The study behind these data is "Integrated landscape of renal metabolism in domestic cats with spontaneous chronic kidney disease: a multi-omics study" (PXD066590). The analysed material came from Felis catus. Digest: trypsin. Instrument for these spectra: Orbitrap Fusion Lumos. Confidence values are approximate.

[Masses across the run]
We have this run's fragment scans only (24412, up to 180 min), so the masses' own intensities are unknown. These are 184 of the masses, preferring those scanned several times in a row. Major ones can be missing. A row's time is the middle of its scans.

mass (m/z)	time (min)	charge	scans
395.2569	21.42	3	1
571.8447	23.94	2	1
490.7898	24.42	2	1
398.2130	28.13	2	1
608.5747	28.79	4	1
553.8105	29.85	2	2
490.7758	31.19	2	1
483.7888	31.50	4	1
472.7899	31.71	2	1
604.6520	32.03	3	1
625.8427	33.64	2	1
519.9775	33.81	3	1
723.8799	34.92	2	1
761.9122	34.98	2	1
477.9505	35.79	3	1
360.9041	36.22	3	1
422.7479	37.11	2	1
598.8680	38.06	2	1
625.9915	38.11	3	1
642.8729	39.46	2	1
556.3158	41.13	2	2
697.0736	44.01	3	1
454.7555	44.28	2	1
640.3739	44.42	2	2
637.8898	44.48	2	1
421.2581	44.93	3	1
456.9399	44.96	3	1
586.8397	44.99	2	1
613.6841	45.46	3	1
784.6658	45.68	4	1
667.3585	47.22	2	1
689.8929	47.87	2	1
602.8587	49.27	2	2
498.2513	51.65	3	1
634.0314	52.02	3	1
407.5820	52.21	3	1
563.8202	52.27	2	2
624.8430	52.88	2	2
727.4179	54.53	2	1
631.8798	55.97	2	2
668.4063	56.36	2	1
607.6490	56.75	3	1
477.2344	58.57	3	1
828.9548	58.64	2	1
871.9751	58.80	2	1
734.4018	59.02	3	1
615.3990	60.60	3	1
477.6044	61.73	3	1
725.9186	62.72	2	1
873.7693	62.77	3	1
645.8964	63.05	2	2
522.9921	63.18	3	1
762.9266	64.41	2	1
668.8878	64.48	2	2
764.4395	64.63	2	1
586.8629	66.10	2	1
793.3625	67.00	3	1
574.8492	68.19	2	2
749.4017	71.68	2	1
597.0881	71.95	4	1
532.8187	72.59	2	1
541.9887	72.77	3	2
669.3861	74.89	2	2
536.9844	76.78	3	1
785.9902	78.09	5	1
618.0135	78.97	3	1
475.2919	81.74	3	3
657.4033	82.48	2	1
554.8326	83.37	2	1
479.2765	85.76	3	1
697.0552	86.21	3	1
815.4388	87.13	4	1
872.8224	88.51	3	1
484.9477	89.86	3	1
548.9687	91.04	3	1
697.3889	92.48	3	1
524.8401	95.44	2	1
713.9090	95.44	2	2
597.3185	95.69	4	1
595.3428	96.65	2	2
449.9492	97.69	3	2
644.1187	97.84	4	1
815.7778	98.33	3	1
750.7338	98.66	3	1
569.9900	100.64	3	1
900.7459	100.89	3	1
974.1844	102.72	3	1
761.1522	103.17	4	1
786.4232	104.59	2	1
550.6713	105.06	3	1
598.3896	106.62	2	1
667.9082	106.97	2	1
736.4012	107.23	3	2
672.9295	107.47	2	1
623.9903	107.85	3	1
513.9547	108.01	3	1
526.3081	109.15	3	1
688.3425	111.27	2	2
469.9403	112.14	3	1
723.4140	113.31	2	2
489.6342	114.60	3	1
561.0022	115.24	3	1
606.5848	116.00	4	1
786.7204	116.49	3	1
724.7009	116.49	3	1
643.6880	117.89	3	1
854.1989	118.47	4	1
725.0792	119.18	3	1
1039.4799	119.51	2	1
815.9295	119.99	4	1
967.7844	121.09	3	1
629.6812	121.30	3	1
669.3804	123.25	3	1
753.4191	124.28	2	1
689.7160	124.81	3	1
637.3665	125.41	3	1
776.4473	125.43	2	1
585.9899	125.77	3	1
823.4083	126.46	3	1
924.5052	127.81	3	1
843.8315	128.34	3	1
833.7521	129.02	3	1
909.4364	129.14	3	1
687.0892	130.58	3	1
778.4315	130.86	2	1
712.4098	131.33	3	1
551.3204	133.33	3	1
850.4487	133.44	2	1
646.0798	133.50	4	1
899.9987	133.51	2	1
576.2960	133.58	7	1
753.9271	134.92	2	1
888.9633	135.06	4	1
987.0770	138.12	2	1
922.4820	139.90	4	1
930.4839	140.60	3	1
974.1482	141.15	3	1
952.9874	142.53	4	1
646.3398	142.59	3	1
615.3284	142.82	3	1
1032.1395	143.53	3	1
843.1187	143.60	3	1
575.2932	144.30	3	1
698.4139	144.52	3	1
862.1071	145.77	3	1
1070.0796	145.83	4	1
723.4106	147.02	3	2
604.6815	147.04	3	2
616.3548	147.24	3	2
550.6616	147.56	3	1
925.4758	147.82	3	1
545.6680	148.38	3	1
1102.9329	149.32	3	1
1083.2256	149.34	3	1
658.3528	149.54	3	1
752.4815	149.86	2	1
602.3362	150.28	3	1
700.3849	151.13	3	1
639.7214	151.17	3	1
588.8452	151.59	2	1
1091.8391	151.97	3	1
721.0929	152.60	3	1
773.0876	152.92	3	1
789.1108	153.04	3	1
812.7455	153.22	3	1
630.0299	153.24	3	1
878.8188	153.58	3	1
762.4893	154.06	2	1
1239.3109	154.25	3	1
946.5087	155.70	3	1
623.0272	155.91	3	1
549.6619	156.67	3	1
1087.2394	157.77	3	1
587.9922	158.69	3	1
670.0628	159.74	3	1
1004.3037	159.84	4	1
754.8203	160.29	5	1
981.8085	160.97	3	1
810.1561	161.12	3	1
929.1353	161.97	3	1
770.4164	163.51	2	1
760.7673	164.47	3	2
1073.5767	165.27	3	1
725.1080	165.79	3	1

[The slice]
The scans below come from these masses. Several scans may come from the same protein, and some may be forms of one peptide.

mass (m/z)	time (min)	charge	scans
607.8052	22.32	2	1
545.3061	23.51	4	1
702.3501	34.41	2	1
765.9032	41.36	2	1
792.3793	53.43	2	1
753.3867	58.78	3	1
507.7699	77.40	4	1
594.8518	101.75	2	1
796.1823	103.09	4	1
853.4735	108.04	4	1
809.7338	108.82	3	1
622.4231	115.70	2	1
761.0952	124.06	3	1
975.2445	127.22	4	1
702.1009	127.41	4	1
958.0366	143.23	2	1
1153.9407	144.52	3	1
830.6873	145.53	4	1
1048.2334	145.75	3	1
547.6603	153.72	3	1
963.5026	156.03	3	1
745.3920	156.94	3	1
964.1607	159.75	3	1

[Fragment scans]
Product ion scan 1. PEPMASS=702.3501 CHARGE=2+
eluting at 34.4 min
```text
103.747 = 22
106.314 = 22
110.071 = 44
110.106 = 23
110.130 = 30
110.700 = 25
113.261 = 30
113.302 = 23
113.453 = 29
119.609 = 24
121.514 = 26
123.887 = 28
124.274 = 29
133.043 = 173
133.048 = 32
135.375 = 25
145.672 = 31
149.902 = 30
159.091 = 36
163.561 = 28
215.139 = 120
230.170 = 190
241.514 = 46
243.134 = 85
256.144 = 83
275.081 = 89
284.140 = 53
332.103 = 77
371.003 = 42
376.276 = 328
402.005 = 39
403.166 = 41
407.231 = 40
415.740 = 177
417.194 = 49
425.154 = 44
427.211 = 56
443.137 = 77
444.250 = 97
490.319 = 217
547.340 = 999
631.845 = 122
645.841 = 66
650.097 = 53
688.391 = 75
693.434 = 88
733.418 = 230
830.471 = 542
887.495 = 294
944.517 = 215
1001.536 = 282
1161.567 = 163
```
Labelled peaks: 376.276 = y1, 490.319 = y2, 733.418 = y4, 944.517 = y6, 230.170 = cleaved tag
Plausible peptides: {"(ac)-M(ox)NRPNENNK(tmt)": "30%", "anything else": "70%"}
Source protein: Uncharacterized protein (A0ABI8AEL1), if the peptide is right

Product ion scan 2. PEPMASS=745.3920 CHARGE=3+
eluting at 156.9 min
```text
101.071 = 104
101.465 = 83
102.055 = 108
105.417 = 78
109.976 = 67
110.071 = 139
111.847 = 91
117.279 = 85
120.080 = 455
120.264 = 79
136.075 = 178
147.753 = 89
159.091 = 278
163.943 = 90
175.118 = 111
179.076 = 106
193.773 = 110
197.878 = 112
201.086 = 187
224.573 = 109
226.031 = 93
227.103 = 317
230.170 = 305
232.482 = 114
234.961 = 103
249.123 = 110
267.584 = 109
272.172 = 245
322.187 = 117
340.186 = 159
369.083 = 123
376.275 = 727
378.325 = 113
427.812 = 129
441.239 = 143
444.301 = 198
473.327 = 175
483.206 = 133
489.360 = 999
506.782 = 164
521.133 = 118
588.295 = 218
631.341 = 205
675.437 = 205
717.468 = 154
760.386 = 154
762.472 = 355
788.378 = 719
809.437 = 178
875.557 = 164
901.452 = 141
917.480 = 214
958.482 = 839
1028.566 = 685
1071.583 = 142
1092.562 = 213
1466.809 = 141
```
Labelled peaks: 175.118 = y1, 322.187 = y2, 809.437 = y6, 1092.562 = y8, 588.295 = b3, 788.378 = b5, 901.452 = b6, 958.482 = b7, 1071.583 = b8, 1028.566 = y8-64, 760.386 = a5, 101.071 = immonium Q, 102.055 = immonium E, 120.080 = immonium F, 159.091 = immonium W, 230.170 = cleaved tag
Plausible peptides: {"(tmt)-GWDAEIGIAPWQVM(ox)LFR": "99%"}
Source protein: Prothrombin (F2, A0ABI7XSQ2)

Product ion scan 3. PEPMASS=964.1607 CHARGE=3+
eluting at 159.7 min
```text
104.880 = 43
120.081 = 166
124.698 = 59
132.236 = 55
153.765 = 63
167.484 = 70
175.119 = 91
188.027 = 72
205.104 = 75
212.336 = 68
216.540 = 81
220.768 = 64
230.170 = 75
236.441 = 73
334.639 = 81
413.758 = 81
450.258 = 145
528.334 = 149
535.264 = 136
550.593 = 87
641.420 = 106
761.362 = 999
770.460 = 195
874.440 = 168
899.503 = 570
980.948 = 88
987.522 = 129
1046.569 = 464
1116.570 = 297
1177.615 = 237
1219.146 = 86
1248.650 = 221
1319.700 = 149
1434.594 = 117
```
Labelled peaks: 175.119 = y1, 535.264 = y4, 761.362 = y6, 874.440 = y7, 987.522 = y8, 1116.570 = y9, 528.334 = b3, 641.420 = b4, 770.460 = b5, 899.503 = b6, 1046.569 = b7, 1177.615 = b8, 1248.650 = b9, 120.081 = immonium F, 230.170 = cleaved tag
Plausible peptides: {"(tmt)-LANLEEFMAANNNLELIPESLC(cam)R": "99%"}
Source protein: FLII actin remodeling protein (FLII, A0ABI8AFV7)

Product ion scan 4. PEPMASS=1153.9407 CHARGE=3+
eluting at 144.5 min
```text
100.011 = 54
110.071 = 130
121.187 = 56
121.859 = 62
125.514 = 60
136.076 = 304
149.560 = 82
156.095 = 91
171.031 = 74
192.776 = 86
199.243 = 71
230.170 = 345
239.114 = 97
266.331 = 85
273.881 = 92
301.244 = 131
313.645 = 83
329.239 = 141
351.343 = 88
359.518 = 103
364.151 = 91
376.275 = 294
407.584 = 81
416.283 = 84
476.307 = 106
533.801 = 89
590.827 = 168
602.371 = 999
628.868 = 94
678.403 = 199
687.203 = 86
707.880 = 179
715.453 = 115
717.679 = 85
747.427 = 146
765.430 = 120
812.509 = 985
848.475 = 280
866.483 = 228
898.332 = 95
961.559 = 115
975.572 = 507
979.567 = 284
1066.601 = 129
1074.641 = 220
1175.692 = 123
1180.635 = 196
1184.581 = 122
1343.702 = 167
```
Labelled peaks: 376.275 = y1, 602.371 = y3, 715.453 = y4, 812.509 = y5, 975.572 = y6, 1074.641 = y7, 1175.692 = y8, 329.239 = b1, 476.307 = b2, 678.403 = b4, 765.430 = b5, 866.483 = b6, 979.567 = b7, 1066.601 = b8, 1180.635 = b10, 1343.702 = b11, 747.427 = b5-18, 848.475 = b6-18, 961.559 = b7-18, 1184.581 = b21-18^2, 301.244 = a1, 239.114 = HT internal, 364.151 = YAE internal, 110.071 = immonium H, 136.076 = immonium Y, 230.170 = cleaved tag
Plausible peptides: {"(tmt)-VFTTSTISGGYAEYALAADHTVYPLPEK(tmt)": "99%"}
Source protein: Enoyl reductase (ER) domain-containing protein (CRYZ, A0ABI7XTE9)

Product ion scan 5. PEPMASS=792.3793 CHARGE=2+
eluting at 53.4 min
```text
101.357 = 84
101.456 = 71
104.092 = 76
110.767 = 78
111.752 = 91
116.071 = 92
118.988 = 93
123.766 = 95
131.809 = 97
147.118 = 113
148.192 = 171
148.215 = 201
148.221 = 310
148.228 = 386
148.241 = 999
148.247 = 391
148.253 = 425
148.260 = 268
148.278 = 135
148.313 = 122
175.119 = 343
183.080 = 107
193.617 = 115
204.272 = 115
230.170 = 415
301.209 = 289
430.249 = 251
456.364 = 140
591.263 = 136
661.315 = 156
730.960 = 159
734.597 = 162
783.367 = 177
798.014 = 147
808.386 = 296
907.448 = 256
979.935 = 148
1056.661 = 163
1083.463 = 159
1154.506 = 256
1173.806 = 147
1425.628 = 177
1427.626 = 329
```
Labelled peaks: -
Plausible peptides: no peptide assigned

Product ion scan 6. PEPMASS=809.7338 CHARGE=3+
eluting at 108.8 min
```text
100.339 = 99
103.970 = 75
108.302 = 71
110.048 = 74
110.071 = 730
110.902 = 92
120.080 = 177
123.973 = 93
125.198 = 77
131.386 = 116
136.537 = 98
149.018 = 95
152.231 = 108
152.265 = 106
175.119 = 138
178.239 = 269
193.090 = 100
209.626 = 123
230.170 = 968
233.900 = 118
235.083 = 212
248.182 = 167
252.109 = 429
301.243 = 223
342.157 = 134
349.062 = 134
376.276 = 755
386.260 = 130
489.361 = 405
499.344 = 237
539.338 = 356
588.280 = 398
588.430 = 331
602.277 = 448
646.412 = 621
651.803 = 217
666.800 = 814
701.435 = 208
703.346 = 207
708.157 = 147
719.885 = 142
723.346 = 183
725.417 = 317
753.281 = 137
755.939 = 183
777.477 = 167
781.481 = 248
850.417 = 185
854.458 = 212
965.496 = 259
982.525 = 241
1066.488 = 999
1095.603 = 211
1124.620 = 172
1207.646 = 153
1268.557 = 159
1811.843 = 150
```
Labelled peaks: 376.276 = y1, 539.338 = y2, 725.417 = y3, 854.458 = y4, 982.525 = y5, 1095.603 = y6, 703.346 = b4, 850.417 = b5, 1066.488 = b7, 602.277 = b8^2, 666.800 = b9^2, 723.346 = b10^2, 965.496 = y5-17, 110.071 = immonium H, 120.080 = immonium F, 230.170 = cleaved tag
Plausible peptides: {"(tmt)-ENTEFTDHELQEWYK(tmt)": "99%"}
Source protein: Hippocalcin-like protein 1 (HPCAL1, A0ABI7X9A2)

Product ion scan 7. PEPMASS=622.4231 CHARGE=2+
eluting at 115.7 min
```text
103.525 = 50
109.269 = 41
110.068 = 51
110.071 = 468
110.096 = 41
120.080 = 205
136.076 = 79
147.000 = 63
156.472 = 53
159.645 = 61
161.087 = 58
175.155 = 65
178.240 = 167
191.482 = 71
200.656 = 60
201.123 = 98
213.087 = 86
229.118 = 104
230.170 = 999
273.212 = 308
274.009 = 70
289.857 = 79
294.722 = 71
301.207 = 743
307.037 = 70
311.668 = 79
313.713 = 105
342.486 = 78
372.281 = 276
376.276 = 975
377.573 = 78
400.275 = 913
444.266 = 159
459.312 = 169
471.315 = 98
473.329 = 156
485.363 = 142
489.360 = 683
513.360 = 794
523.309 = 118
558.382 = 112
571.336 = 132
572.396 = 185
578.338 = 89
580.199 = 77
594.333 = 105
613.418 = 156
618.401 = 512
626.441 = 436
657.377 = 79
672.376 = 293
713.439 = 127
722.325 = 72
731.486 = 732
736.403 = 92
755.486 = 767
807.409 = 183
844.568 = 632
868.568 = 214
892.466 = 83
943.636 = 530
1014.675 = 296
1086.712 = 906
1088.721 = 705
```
Labelled peaks: 376.276 = y1, 489.360 = y2, 618.401 = y3, 731.486 = y4, 844.568 = y5, 943.636 = y6, 301.207 = b1, 400.275 = b2, 513.360 = b3, 626.441 = b4, 755.486 = b5, 868.568 = b6, 273.212 = a1, 372.281 = a2, 485.363 = a3, 613.418 = p-18^2, 230.170 = cleaved tag
Plausible peptides: {"(tmt)-AVILELK(tmt)": "99%"}
Source protein: Thimet oligopeptidase (THOP1, A0ABI7YAK7)

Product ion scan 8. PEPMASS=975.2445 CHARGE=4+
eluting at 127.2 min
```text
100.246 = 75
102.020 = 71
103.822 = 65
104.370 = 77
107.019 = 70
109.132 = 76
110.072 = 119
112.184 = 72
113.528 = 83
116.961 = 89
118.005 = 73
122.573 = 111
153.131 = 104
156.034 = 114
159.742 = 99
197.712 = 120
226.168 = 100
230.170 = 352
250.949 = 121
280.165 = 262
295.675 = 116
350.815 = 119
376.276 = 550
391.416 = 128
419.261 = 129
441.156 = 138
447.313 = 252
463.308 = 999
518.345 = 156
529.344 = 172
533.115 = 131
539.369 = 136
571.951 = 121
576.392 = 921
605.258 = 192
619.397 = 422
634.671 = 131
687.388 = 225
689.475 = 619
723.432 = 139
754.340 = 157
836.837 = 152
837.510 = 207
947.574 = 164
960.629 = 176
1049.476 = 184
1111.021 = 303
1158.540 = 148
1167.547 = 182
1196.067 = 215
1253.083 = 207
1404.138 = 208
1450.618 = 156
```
Labelled peaks: 376.276 = y1, 463.308 = y2, 576.392 = y3, 689.475 = y4, 960.629 = y7, 687.388 = b4, 1049.476 = b7, 605.258 = b8^2, 754.340 = b11^2, 1111.021 = b17^2, 1167.547 = b18^2, 1196.067 = b19^2, 1253.083 = b21^2, 1404.138 = b25^2, 1158.540 = b18-18^2, 110.072 = immonium H, 230.170 = cleaved tag
Plausible peptides: {"(tmt)-KEAESC(cam)DC(cam)LQGFQLTHSLGGGTGSGMGTLLISK(tmt)": "65%", "K(tmt)EAESC(cam)DC(cam)LQGFQLTHSLGGGTGSGMGTLLISK(tmt)": "25%"}
Source protein: Tubulin beta chain (TUBB4B, A0ABI8AL25)

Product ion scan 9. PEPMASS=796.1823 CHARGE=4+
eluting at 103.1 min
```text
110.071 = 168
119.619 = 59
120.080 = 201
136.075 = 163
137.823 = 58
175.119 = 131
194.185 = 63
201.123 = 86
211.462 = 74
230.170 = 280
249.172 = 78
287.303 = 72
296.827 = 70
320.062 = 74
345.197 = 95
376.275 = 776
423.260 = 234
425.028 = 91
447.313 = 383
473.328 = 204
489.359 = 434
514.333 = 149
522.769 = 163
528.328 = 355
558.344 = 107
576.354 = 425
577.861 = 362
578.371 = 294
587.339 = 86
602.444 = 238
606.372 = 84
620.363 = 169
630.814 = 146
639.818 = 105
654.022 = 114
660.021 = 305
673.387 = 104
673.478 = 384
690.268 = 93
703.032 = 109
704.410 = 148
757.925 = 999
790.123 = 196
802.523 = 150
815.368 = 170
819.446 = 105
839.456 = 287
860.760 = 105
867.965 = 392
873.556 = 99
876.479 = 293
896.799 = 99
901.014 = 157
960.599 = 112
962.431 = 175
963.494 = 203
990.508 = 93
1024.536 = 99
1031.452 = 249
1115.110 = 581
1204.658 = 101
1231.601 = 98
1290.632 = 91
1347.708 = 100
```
Labelled peaks: 376.275 = y1, 489.359 = y2, 602.444 = y3, 673.478 = y4, 802.523 = y5, 873.556 = y6, 960.599 = y7, 1204.658 = y9, 660.021 = b14^3, 703.032 = b15^3, 1290.632 = b20^2, 860.760 = b20^3, 136.075 = immonium Y, 230.170 = cleaved tag
Plausible peptides: {"EK(tmt)EPIVGSTDYGK(tmt)DEDSAEALLK(tmt)": "90%"}
Source protein: Spectrin alpha, non-erythrocytic 1 (SPTAN1, A0ABI8AFI9)

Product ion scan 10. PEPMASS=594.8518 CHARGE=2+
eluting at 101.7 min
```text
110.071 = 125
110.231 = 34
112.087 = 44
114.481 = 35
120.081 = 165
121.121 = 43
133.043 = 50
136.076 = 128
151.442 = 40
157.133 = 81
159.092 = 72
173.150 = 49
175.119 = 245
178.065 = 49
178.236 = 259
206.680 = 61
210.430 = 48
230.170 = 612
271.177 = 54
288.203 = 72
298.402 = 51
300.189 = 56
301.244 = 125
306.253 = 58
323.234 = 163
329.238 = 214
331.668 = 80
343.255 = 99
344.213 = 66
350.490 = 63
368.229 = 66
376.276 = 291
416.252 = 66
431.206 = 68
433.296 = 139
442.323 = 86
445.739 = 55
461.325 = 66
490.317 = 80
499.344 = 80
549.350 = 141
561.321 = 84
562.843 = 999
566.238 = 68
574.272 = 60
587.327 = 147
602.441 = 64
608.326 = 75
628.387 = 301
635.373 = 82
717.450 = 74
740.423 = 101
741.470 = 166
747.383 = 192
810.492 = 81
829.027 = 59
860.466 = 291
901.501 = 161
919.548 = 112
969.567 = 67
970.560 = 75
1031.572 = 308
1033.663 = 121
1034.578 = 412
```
Labelled peaks: 175.119 = y1, 288.203 = y2, 561.321 = y4, 747.383 = y6, 860.466 = y7, 329.238 = b1, 442.323 = b2, 499.344 = b3, 628.387 = b4, 741.470 = b5, 901.501 = b6, 271.177 = y2-17, 431.206 = y3-17, 301.244 = a1, 112.087 = immonium R-17, 133.043 = immonium C(cam), 230.170 = cleaved tag
Plausible peptides: {"(tmt)-VLGEIC(cam)LR": "99%"}
Source protein: PNPLA domain-containing protein (MMP23B, A0ABI7YDC0)

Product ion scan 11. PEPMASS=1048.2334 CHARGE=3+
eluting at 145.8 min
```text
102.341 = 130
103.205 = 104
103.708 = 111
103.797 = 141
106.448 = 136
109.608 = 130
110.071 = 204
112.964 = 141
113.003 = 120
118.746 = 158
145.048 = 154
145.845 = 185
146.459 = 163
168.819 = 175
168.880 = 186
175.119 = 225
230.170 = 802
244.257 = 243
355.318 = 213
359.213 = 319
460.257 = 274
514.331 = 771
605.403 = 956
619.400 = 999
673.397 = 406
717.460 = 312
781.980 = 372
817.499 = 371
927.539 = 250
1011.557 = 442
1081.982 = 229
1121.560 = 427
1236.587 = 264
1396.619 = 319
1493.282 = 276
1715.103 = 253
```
Labelled peaks: 175.119 = y1, 673.397 = y6, 1121.560 = y10, 1236.587 = y11, 1396.619 = y12, 359.213 = b1, 460.257 = b2, 514.331 = b5^2, 619.400 = b7^2, 717.460 = b9^2, 781.980 = b10^2, 817.499 = b11^2, 230.170 = cleaved tag
Plausible peptides: {"(tmt)-ETPLK(tmt)PIPVEALC(cam)DFEGDQGLISR": "99%"}
Source protein: Periplakin (PPL, A0ABI7WGU8)

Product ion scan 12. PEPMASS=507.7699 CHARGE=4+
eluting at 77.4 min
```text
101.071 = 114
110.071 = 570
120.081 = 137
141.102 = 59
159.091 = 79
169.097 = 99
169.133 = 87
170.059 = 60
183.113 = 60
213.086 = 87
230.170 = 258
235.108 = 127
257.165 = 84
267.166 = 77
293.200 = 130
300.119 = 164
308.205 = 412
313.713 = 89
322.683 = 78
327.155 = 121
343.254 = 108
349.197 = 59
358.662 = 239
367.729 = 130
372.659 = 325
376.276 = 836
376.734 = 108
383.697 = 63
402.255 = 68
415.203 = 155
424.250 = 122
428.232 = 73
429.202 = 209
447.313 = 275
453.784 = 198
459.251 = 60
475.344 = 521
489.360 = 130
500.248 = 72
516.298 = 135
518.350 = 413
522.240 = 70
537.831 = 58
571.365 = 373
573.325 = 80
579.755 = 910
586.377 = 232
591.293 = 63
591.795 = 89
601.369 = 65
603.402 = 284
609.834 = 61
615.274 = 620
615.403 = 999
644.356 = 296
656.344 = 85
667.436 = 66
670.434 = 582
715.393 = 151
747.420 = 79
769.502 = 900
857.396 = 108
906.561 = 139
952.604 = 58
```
Labelled peaks: 376.276 = y1, 475.344 = y2, 603.402 = y3, 424.250 = b2, 372.659 = b4^2, 857.396 = b5, 429.202 = b5^2, 522.240 = b6^2, 579.755 = b7^2, 615.274 = b8^2, 586.377 = y3-17, 101.071 = immonium Q, 110.071 = immonium H, 159.091 = immonium W, 230.170 = cleaved tag
Plausible peptides: {"(tmt)-GHC(cam)C(cam)LWDAPVQVK(tmt)": "99%"}
Source protein: Uromodulin (UMOD, A0ABI7Z939)

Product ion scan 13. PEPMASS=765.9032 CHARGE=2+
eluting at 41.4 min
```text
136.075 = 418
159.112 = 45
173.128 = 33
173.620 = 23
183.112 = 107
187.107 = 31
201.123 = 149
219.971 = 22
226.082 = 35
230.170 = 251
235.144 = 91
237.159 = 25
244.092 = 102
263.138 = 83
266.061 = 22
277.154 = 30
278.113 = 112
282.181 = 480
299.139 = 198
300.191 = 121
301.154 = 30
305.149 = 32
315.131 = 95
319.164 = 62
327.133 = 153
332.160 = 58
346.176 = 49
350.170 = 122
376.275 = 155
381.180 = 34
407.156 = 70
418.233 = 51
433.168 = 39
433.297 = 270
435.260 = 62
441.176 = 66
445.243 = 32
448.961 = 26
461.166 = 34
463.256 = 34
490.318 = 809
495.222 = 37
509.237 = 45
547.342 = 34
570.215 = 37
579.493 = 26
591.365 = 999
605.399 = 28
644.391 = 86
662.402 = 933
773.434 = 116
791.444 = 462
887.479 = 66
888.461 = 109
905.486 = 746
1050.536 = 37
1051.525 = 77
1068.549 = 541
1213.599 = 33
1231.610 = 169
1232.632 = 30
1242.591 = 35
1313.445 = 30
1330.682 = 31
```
Labelled peaks: 376.275 = y1, 433.297 = y2, 490.318 = y3, 591.365 = y4, 662.402 = y5, 791.444 = y6, 905.486 = y7, 1068.549 = y8, 1231.610 = y9, 1330.682 = y10, 201.123 = b2, 300.191 = b3, 463.256 = b4, 644.391 = y5-18, 773.434 = y6-18, 887.479 = y7-18, 888.461 = y7-17, 1050.536 = y8-18, 1051.525 = y8-17, 1213.599 = y9-18, 183.112 = b2-18, 282.181 = b3-18, 445.243 = b4-18, 173.128 = a2, 435.260 = a4, 159.112 = SV-28 internal, 187.107 = SV internal, 226.082 = NE-18 internal, 235.144 = VY-28 internal, 244.092 = NE internal, 263.138 = VY internal, 278.113 = YN internal, 299.139 = YY-28 internal, 315.131 = NEA internal, 327.133 = YY internal, 332.160 = SVY-18 internal, 350.170 = SVY internal, 407.156 = YNE internal, 441.176 = YYN internal, 570.215 = YYNE internal, 136.075 = immonium Y, 230.170 = cleaved tag
Plausible peptides: {"ISVYYNEATGGK(tmt)": "99%"}
Source protein: a variant or close relative of Tubulin beta chain (TUBB4B, A0ABI8AL25)

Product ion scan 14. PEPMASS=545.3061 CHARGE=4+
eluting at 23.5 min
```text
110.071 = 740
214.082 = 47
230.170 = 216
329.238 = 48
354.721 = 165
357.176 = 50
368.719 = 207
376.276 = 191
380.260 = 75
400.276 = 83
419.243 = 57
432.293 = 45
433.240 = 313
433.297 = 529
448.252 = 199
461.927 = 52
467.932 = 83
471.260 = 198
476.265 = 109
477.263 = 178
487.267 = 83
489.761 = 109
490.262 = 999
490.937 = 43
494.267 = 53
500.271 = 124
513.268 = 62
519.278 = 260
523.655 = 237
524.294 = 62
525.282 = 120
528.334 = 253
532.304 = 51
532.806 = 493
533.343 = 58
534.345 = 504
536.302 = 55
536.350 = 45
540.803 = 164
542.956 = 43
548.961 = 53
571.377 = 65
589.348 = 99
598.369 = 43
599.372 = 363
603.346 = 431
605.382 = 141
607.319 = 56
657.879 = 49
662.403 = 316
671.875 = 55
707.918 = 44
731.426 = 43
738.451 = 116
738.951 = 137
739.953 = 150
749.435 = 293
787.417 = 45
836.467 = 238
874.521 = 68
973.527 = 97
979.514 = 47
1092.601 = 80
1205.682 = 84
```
Labelled peaks: 376.276 = y1, 433.297 = y2, 534.345 = y3, 605.382 = y4, 662.403 = y5, 749.435 = y6, 836.467 = y7, 973.527 = y8, 487.267 = y8^2, 329.238 = b1, 400.276 = b2, 528.334 = b3, 599.372 = b4, 368.719 = b5^2, 433.240 = b6^2, 979.514 = b7, 490.262 = b7^2, 1092.601 = b8, 1205.682 = b9, 603.346 = b9^2, 671.875 = b10^2, 448.252 = b10^3, 477.263 = b11^3, 787.417 = b13^2, 525.282 = b13^3, 548.961 = b14^3, 731.426 = y6-18, 571.377 = a4, 540.803 = p-18^4, 357.176 = ENI internal, 110.071 = immonium H, 230.170 = cleaved tag
Plausible peptides: {"(tmt)-VAQAHENIIHSSGATGK(tmt)": "99%"}
Source protein: Enoyl reductase (ER) domain-containing protein (CRYZ, A0ABI7XTE9)

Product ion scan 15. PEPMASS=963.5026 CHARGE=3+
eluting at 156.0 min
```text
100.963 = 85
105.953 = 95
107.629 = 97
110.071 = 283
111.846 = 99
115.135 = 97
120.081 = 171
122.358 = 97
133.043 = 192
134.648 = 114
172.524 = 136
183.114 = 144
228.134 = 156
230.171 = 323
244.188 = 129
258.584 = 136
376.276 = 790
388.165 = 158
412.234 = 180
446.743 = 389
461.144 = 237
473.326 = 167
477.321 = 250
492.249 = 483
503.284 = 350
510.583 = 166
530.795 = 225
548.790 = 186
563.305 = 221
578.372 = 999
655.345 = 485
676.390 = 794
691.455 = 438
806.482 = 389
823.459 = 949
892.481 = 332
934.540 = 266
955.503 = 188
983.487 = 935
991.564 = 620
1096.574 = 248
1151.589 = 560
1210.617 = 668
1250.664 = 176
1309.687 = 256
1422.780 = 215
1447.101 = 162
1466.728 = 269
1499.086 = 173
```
Labelled peaks: 376.276 = y1, 477.321 = y2, 578.372 = y3, 691.455 = y4, 806.482 = y5, 934.540 = y6, 991.564 = y7, 1151.589 = y8, 1250.664 = y9, 1466.728 = y11, 563.305 = b3, 676.390 = b4, 823.459 = b5, 983.487 = b6, 1096.574 = b7, 1210.617 = b8, 1309.687 = b9, 1422.780 = b10, 228.134 = IN internal, 388.165 = C(cam)IN internal, 461.144 = C(cam)GQD internal, 120.081 = immonium F, 133.043 = immonium C(cam), 230.171 = cleaved tag
Plausible peptides: {"(tmt)-MTTLFC(cam)INVLSEVC(cam)GQDITTK(tmt)": "99%"}
Source protein: Protein phosphatase 2 scaffold subunit Aalpha (PPP2R1A, A0ABI8AHM3)

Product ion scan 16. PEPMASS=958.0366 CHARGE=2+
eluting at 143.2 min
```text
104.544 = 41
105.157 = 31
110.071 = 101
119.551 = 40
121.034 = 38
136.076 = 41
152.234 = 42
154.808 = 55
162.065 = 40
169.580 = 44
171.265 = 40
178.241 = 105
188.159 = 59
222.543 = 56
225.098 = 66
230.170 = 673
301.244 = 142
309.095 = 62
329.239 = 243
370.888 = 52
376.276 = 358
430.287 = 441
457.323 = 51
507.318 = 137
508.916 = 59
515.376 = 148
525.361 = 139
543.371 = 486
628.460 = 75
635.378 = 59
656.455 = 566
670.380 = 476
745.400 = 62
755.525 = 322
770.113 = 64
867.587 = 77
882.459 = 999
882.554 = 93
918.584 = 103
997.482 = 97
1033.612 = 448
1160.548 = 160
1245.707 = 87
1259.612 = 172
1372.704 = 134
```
Labelled peaks: 376.276 = y1, 507.318 = y2, 670.380 = y3, 882.459 = y5, 997.482 = y6, 1160.548 = y7, 1259.612 = y8, 1372.704 = y9, 329.239 = b1, 430.287 = b2, 543.371 = b3, 656.455 = b4, 755.525 = b5, 918.584 = b6, 1033.612 = b7, 525.361 = b3-18, 301.244 = a1, 515.376 = a3, 628.460 = a4, 136.076 = immonium Y, 230.170 = cleaved tag
Plausible peptides: {"(tmt)-VTLIVYDPDYMK(tmt)": "99%"}
Source protein: Cytochrome P450 family 4 subfamily A member 11 (CYP4A11, A0ABI7ZPL5)

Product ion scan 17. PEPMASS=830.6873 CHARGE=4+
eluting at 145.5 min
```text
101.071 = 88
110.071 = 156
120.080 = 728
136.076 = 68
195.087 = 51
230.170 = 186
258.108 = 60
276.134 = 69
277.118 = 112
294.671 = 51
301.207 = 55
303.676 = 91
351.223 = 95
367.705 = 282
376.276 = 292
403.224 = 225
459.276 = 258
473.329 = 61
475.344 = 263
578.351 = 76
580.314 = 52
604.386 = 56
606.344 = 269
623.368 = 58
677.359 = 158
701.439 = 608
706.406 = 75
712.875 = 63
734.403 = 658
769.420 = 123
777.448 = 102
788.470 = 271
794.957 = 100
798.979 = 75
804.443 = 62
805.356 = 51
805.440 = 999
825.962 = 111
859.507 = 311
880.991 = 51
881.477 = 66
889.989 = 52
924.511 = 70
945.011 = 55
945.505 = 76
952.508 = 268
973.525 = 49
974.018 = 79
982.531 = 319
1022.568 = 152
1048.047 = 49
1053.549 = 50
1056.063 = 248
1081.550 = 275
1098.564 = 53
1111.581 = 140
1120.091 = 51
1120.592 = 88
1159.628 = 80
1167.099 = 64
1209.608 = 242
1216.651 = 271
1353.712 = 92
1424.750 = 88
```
Labelled peaks: 376.276 = y1, 475.344 = y2, 604.386 = y3, 701.439 = y4, 351.223 = y4^2, 788.470 = y5, 859.507 = y6, 1022.568 = y7, 1159.628 = y8, 580.314 = y8^2, 1216.651 = y9, 1353.712 = y10, 677.359 = y10^2, 1424.750 = y11, 712.875 = y11^2, 769.420 = y12^2, 825.962 = y13^2, 889.989 = y14^2, 982.531 = y16^2, 1056.063 = y17^2, 1120.091 = y18^2, 301.207 = b1, 459.276 = b3, 606.344 = b4, 734.403 = b5, 805.440 = b6, 952.508 = b7, 1081.550 = b8, 1209.608 = b9, 880.991 = y14-18^2, 881.477 = y14-17^2, 945.011 = y15-18^2, 945.505 = y15-17^2, 973.525 = y16-18^2, 974.018 = y16-17^2, 1111.581 = y18-17^2, 578.351 = a4, 706.406 = a5, 777.448 = a6, 924.511 = a7, 1053.549 = a8, 195.087 = HG internal, 258.108 = EQ internal, 276.134 = FQ internal, 277.118 = FE internal, 101.071 = immonium Q, 110.071 = immonium H, 120.080 = immonium F, 136.076 = immonium Y, 230.170 = cleaved tag, 1120.592 = y18^2 13C
Plausible peptides: {"(tmt)-AGTFQAFEQFGQQLLAHGHYASPEVK(tmt)": "99%"}
Source protein: Spectrin alpha, non-erythrocytic 1 (SPTAN1, A0ABI8AFI9)

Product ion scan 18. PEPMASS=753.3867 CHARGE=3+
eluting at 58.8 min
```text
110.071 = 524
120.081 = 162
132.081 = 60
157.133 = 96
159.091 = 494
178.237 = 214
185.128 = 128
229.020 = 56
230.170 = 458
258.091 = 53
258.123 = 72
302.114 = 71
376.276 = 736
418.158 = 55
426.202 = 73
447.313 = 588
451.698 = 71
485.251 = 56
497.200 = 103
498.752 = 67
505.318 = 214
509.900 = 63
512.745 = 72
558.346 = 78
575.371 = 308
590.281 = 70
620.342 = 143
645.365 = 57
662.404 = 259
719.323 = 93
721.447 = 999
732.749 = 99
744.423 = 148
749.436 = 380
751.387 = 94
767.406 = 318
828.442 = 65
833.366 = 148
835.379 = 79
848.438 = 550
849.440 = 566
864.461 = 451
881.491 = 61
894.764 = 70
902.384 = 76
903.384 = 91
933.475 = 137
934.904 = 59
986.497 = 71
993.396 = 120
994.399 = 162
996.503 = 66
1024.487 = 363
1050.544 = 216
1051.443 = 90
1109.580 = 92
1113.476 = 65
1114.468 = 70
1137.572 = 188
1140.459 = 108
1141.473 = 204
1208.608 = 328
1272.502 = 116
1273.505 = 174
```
Labelled peaks: 376.276 = y1, 447.313 = y2, 575.371 = y3, 662.404 = y4, 749.436 = y5, 1050.544 = y7, 185.128 = b2, 767.406 = b8, 864.461 = b9, 1024.487 = b10, 512.745 = b10^2, 1137.572 = b11, 1208.608 = b12, 558.346 = y3-17, 157.133 = a2, 1109.580 = a11, 258.091 = PC(cam) internal, 258.123 = AW internal, 302.114 = WD internal, 418.158 = DSSQ internal, 110.071 = immonium H, 159.091 = immonium W, 230.170 = cleaved tag
Plausible peptides: {"LAVTTHGSPC(cam)LAWDSSQAK(tmt)": "99%"}
Source protein: Prothrombin (F2, A0ABI7XSQ2)

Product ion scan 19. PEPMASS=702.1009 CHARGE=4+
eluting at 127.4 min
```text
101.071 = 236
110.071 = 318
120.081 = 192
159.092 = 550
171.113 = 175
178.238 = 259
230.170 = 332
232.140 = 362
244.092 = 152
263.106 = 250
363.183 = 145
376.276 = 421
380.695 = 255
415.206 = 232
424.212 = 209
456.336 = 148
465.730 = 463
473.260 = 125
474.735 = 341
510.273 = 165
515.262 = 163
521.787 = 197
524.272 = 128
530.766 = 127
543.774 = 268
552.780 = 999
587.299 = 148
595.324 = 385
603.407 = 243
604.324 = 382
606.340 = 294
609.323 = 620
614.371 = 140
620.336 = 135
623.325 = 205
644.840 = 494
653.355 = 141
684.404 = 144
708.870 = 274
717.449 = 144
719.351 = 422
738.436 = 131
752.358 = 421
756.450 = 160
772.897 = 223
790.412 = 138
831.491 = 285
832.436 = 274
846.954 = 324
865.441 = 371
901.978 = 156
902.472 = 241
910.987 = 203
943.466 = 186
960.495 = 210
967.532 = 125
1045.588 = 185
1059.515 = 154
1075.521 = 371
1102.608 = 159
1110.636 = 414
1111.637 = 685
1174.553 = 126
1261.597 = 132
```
Labelled peaks: 363.183 = y3, 604.324 = y5, 719.351 = y6, 832.436 = y7, 960.495 = y8, 1075.521 = y9, 1261.597 = y10, 623.325 = b3, 380.695 = b4^2, 424.212 = b5^2, 474.735 = b6^2, 524.272 = b7^2, 552.780 = b8^2, 609.323 = b9^2, 644.840 = b10^2, 708.870 = b11^2, 772.897 = b12^2, 587.299 = y5-17, 943.466 = y8-17, 415.206 = b5-18^2, 465.730 = b6-18^2, 515.262 = b7-18^2, 543.774 = b8-18^2, 595.324 = a3, 171.113 = GL internal, 244.092 = DQ internal, 101.071 = immonium Q, 110.071 = immonium H, 159.092 = immonium W, 230.170 = cleaved tag
Plausible peptides: {"(tmt)-YTEHSTVGLAQQWDQLDQLGMR": "99%"}
Source protein: Spectrin alpha, non-erythrocytic 1 (SPTAN1, A0ABI8AFI9)

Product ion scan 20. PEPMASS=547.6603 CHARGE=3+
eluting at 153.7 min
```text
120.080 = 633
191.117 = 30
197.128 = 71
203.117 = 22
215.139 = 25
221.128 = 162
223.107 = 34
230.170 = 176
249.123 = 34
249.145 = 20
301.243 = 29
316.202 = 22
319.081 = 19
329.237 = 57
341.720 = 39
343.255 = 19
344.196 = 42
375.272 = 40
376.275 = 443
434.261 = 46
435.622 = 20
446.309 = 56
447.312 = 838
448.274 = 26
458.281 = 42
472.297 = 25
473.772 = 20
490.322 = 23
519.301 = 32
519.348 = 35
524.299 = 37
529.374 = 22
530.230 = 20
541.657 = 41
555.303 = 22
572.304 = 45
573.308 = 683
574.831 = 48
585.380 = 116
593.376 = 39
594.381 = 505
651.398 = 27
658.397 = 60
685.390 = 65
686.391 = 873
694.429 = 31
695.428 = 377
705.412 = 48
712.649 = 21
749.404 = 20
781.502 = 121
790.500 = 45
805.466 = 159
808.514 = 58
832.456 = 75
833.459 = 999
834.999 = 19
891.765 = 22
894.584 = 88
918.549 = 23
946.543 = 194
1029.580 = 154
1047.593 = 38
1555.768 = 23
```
Labelled peaks: 376.275 = y1, 447.312 = y2, 594.381 = y3, 695.428 = y4, 808.514 = y5, 329.237 = b1, 458.281 = b2, 573.308 = b3, 686.391 = b4, 833.459 = b5, 946.543 = b6, 1047.593 = b7, 790.500 = y5-18, 1029.580 = b7-18, 301.243 = a1, 658.397 = a4, 805.466 = a5, 918.549 = a6, 541.657 = p-18^3, 197.128 = LT-18 internal, 215.139 = LT internal, 221.128 = TF-28 internal, 249.123 = TF internal, 120.080 = immonium F, 230.170 = cleaved tag
Plausible peptides: {"(tmt)-VEDLFLTFAK(tmt)": "99%"}
Source protein: Spectrin alpha, non-erythrocytic 1 (SPTAN1, A0ABI8AFI9)

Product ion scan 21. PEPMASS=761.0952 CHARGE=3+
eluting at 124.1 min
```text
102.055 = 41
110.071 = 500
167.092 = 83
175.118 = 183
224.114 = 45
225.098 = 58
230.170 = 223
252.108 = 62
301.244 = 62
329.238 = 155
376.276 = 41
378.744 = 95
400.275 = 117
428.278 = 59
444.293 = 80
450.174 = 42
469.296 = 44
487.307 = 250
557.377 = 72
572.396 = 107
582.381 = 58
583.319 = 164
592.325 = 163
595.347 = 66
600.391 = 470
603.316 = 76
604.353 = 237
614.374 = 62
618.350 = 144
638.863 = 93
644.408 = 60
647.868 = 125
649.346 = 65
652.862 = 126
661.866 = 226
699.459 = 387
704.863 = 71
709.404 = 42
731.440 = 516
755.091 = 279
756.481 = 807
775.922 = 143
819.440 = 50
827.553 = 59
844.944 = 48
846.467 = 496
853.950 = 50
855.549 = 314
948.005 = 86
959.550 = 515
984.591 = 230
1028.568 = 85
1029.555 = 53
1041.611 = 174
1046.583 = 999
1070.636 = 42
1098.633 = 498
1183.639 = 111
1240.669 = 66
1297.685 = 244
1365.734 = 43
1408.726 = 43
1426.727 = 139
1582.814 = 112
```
Labelled peaks: 175.118 = y1, 444.293 = y4, 557.377 = y5, 644.408 = y6, 731.440 = y7, 846.467 = y8, 959.550 = y9, 1046.583 = y10, 1183.639 = y11, 592.325 = y11^2, 1240.669 = y12, 1297.685 = y13, 649.346 = y13^2, 1426.727 = y14, 1582.814 = y16, 329.238 = b1, 400.275 = b2, 487.307 = b3, 600.391 = b4, 699.459 = b5, 756.481 = b6, 855.549 = b7, 984.591 = b8, 1041.611 = b9, 1098.633 = b10, 618.350 = b11^2, 661.866 = b12^2, 775.922 = b14^2, 819.440 = b15^2, 948.005 = b18^2, 1028.568 = y10-18, 1029.555 = y10-17, 583.319 = y11-18^2, 1408.726 = y14-18, 704.863 = y14-18^2, 469.296 = b3-18, 582.381 = b4-18, 652.862 = b12-18^2, 709.404 = b13-18^2, 853.950 = b16-18^2, 301.244 = a1, 572.396 = a4, 827.553 = a7, 1070.636 = a10, 755.091 = p-18^3, 225.098 = HS internal, 252.108 = GGH internal, 102.055 = immonium E, 110.071 = immonium H, 230.170 = cleaved tag
Plausible peptides: {"(tmt)-VASLVGVEGGHSIDSSLGVLR": "99%"}
Source protein: Dipeptidase (DPEP1, A0ABI7VQ74)

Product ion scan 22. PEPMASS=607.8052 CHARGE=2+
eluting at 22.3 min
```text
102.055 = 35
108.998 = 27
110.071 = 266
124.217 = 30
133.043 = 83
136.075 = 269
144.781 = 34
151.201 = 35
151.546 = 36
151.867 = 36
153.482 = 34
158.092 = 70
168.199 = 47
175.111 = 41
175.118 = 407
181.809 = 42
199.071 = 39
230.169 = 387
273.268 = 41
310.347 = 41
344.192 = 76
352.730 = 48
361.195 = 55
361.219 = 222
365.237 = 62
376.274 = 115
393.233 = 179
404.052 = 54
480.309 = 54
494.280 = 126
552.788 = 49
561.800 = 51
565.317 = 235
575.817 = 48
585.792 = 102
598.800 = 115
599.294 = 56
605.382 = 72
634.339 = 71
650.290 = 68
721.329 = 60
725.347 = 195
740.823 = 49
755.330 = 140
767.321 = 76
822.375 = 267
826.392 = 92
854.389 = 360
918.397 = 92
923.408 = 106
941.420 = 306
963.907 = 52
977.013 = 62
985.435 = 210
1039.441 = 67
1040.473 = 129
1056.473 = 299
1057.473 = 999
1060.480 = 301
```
Labelled peaks: 175.118 = y1, 361.219 = y3, 650.290 = y5, 721.329 = y6, 822.375 = y7, 393.233 = b1, 494.280 = b2, 565.317 = b3, 725.347 = b4, 854.389 = b5, 941.420 = b6, 158.092 = y1-17, 344.192 = y3-17, 923.408 = b6-18, 365.237 = a1, 826.392 = a5, 598.800 = p-18^2, 599.294 = p-17^2, 102.055 = immonium E, 133.043 = immonium C(cam), 136.075 = immonium Y, 230.169 = cleaved tag
Plausible peptides: {"(tmt)-YTAC(cam)ESVR": "99%"}
Source protein: Prothrombin (F2, A0ABI7XSQ2)

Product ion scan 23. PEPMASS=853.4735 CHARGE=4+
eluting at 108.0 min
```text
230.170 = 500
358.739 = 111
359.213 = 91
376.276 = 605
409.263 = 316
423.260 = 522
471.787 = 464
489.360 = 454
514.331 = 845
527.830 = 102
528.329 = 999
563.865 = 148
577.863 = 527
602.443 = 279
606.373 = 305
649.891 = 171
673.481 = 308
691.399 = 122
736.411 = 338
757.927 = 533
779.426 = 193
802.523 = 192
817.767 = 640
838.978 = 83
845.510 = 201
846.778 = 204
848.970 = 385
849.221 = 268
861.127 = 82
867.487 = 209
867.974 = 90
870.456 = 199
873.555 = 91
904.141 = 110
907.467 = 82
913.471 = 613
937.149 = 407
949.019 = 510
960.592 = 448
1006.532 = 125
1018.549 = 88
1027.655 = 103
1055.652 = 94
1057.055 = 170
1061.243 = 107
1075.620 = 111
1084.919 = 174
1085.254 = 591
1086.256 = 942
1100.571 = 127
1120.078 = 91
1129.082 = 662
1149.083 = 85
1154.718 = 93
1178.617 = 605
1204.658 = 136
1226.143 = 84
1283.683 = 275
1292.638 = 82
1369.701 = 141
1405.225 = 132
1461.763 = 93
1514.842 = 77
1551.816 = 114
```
Relative to scan 9, this peptide measures about 229.16 Da heavier. Shared peaks include scan 9's y1, y2, y3, y4, y5, y6, y7 and y9. Moved by the same mass, divided by the ion's charge: scan 9's b14^3 to 736.411, b15^3 to 779.426, b20^2 to 1405.225, b20^3 to 937.149.
Labelled peaks: 376.276 = y1, 489.360 = y2, 602.443 = y3, 673.481 = y4, 802.523 = y5, 873.555 = y6, 960.592 = y7, 1075.620 = y8, 1204.658 = y9, 838.978 = y11^2, 867.487 = y12^2, 949.019 = y13^2, 1006.532 = y14^2, 1057.055 = y15^2, 1100.571 = y16^2, 1129.082 = y17^2, 1178.617 = y18^2, 1283.683 = y20^2, 359.213 = b1, 358.739 = b2^2, 845.510 = b3, 423.260 = b3^2, 471.787 = b4^2, 1055.652 = b5, 528.329 = b5^2, 1154.718 = b6, 577.863 = b6^2, 606.373 = b7^2, 649.891 = b8^2, 1514.842 = b10, 757.927 = b10^2, 867.974 = b12^2, 736.411 = b14^3, 779.426 = b15^3, 1226.143 = b16^2, 817.767 = b16^3, 846.778 = b17^3, 870.456 = b18^3, 1369.701 = b19^2, 913.471 = b19^3, 1405.225 = b20^2, 937.149 = b20^3, 1461.763 = b21^2, 1120.078 = y17-18^2, 1027.655 = a5, 848.970 = p-18^4, 849.221 = p-17^4, 230.170 = cleaved tag
Plausible peptides: {"(tmt)-EK(tmt)EPIVGSTDYGK(tmt)DEDSAEALLK(tmt)": "99%"}
Source protein: Spectrin alpha, non-erythrocytic 1 (SPTAN1, A0ABI8AFI9)

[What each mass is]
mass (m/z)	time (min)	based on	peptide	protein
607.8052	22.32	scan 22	(tmt)-YTAC(cam)ESVR	Prothrombin (A0ABI7XSQ2)
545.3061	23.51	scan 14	(tmt)-VAQAHENIIHSSGATGK(tmt)	CRYZ
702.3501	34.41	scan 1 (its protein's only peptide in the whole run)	(ac)-M(ox)NRPNENNK(tmt) (only a guess)	Uncharacterized protein (A0ABI8AEL1), if the peptide is right (rests on one peptide)
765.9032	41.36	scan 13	ISVYYNEATGGK(tmt)	a variant or close relative of TUBB4B
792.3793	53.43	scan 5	unlabelled	-
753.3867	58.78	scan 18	LAVTTHGSPC(cam)LAWDSSQAK(tmt)	Prothrombin (A0ABI7XSQ2)
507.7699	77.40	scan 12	(tmt)-GHC(cam)C(cam)LWDAPVQVK(tmt)	UMOD
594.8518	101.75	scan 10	(tmt)-VLGEIC(cam)LR	MMP23B
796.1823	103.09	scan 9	EK(tmt)EPIVGSTDYGK(tmt)DEDSAEALLK(tmt)	SPTAN1
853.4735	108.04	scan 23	(tmt)-EK(tmt)EPIVGSTDYGK(tmt)DEDSAEALLK(tmt)	SPTAN1
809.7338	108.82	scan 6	(tmt)-ENTEFTDHELQEWYK(tmt)	HPCAL1
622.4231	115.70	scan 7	(tmt)-AVILELK(tmt)	THOP1
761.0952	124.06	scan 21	(tmt)-VASLVGVEGGHSIDSSLGVLR	DPEP1
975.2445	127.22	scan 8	(tmt)-KEAESC(cam)DC(cam)LQGFQLTHSLGGGTGSGMGTLLISK(tmt) (site uncertain)	TUBB4B
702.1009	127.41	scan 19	(tmt)-YTEHSTVGLAQQWDQLDQLGMR	SPTAN1
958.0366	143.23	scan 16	(tmt)-VTLIVYDPDYMK(tmt)	CYP4A11
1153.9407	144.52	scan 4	(tmt)-VFTTSTISGGYAEYALAADHTVYPLPEK(tmt)	CRYZ
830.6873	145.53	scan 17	(tmt)-AGTFQAFEQFGQQLLAHGHYASPEVK(tmt)	SPTAN1
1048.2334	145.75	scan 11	(tmt)-ETPLK(tmt)PIPVEALC(cam)DFEGDQGLISR	PPL
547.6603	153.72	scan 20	(tmt)-VEDLFLTFAK(tmt)	SPTAN1
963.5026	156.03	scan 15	(tmt)-MTTLFC(cam)INVLSEVC(cam)GQDITTK(tmt)	PPP2R1A
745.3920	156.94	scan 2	(tmt)-GWDAEIGIAPWQVM(ox)LFR	Prothrombin (A0ABI7XSQ2)
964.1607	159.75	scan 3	(tmt)-LANLEEFMAANNNLELIPESLC(cam)R	FLII

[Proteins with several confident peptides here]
- Scans 2, 18 and 22: 3 peptides of Prothrombin (F2, A0ABI7XSQ2). These scans cover residues 88-95, 226-244 and 367-383 of its 622 residues.
- Scans 4 and 14: 2 peptides of Enoyl reductase (ER) domain-containing protein (CRYZ, A0ABI7XTE9). These scans cover residues 114-141 and 329-345 of its 351 residues.
- Scans 8 and 13: 2 peptides of Tubulin beta chain (TUBB4B, A0ABI8AL25) or of its close relatives.
- Scans 9, 17, 19, 20 and 23: 4 peptides of Spectrin alpha, non-erythrocytic 1 (SPTAN1, A0ABI8AFI9). These scans cover residues 908-930, 1392-1417, 2094-2103 and 2308-2329 of its 2498 residues.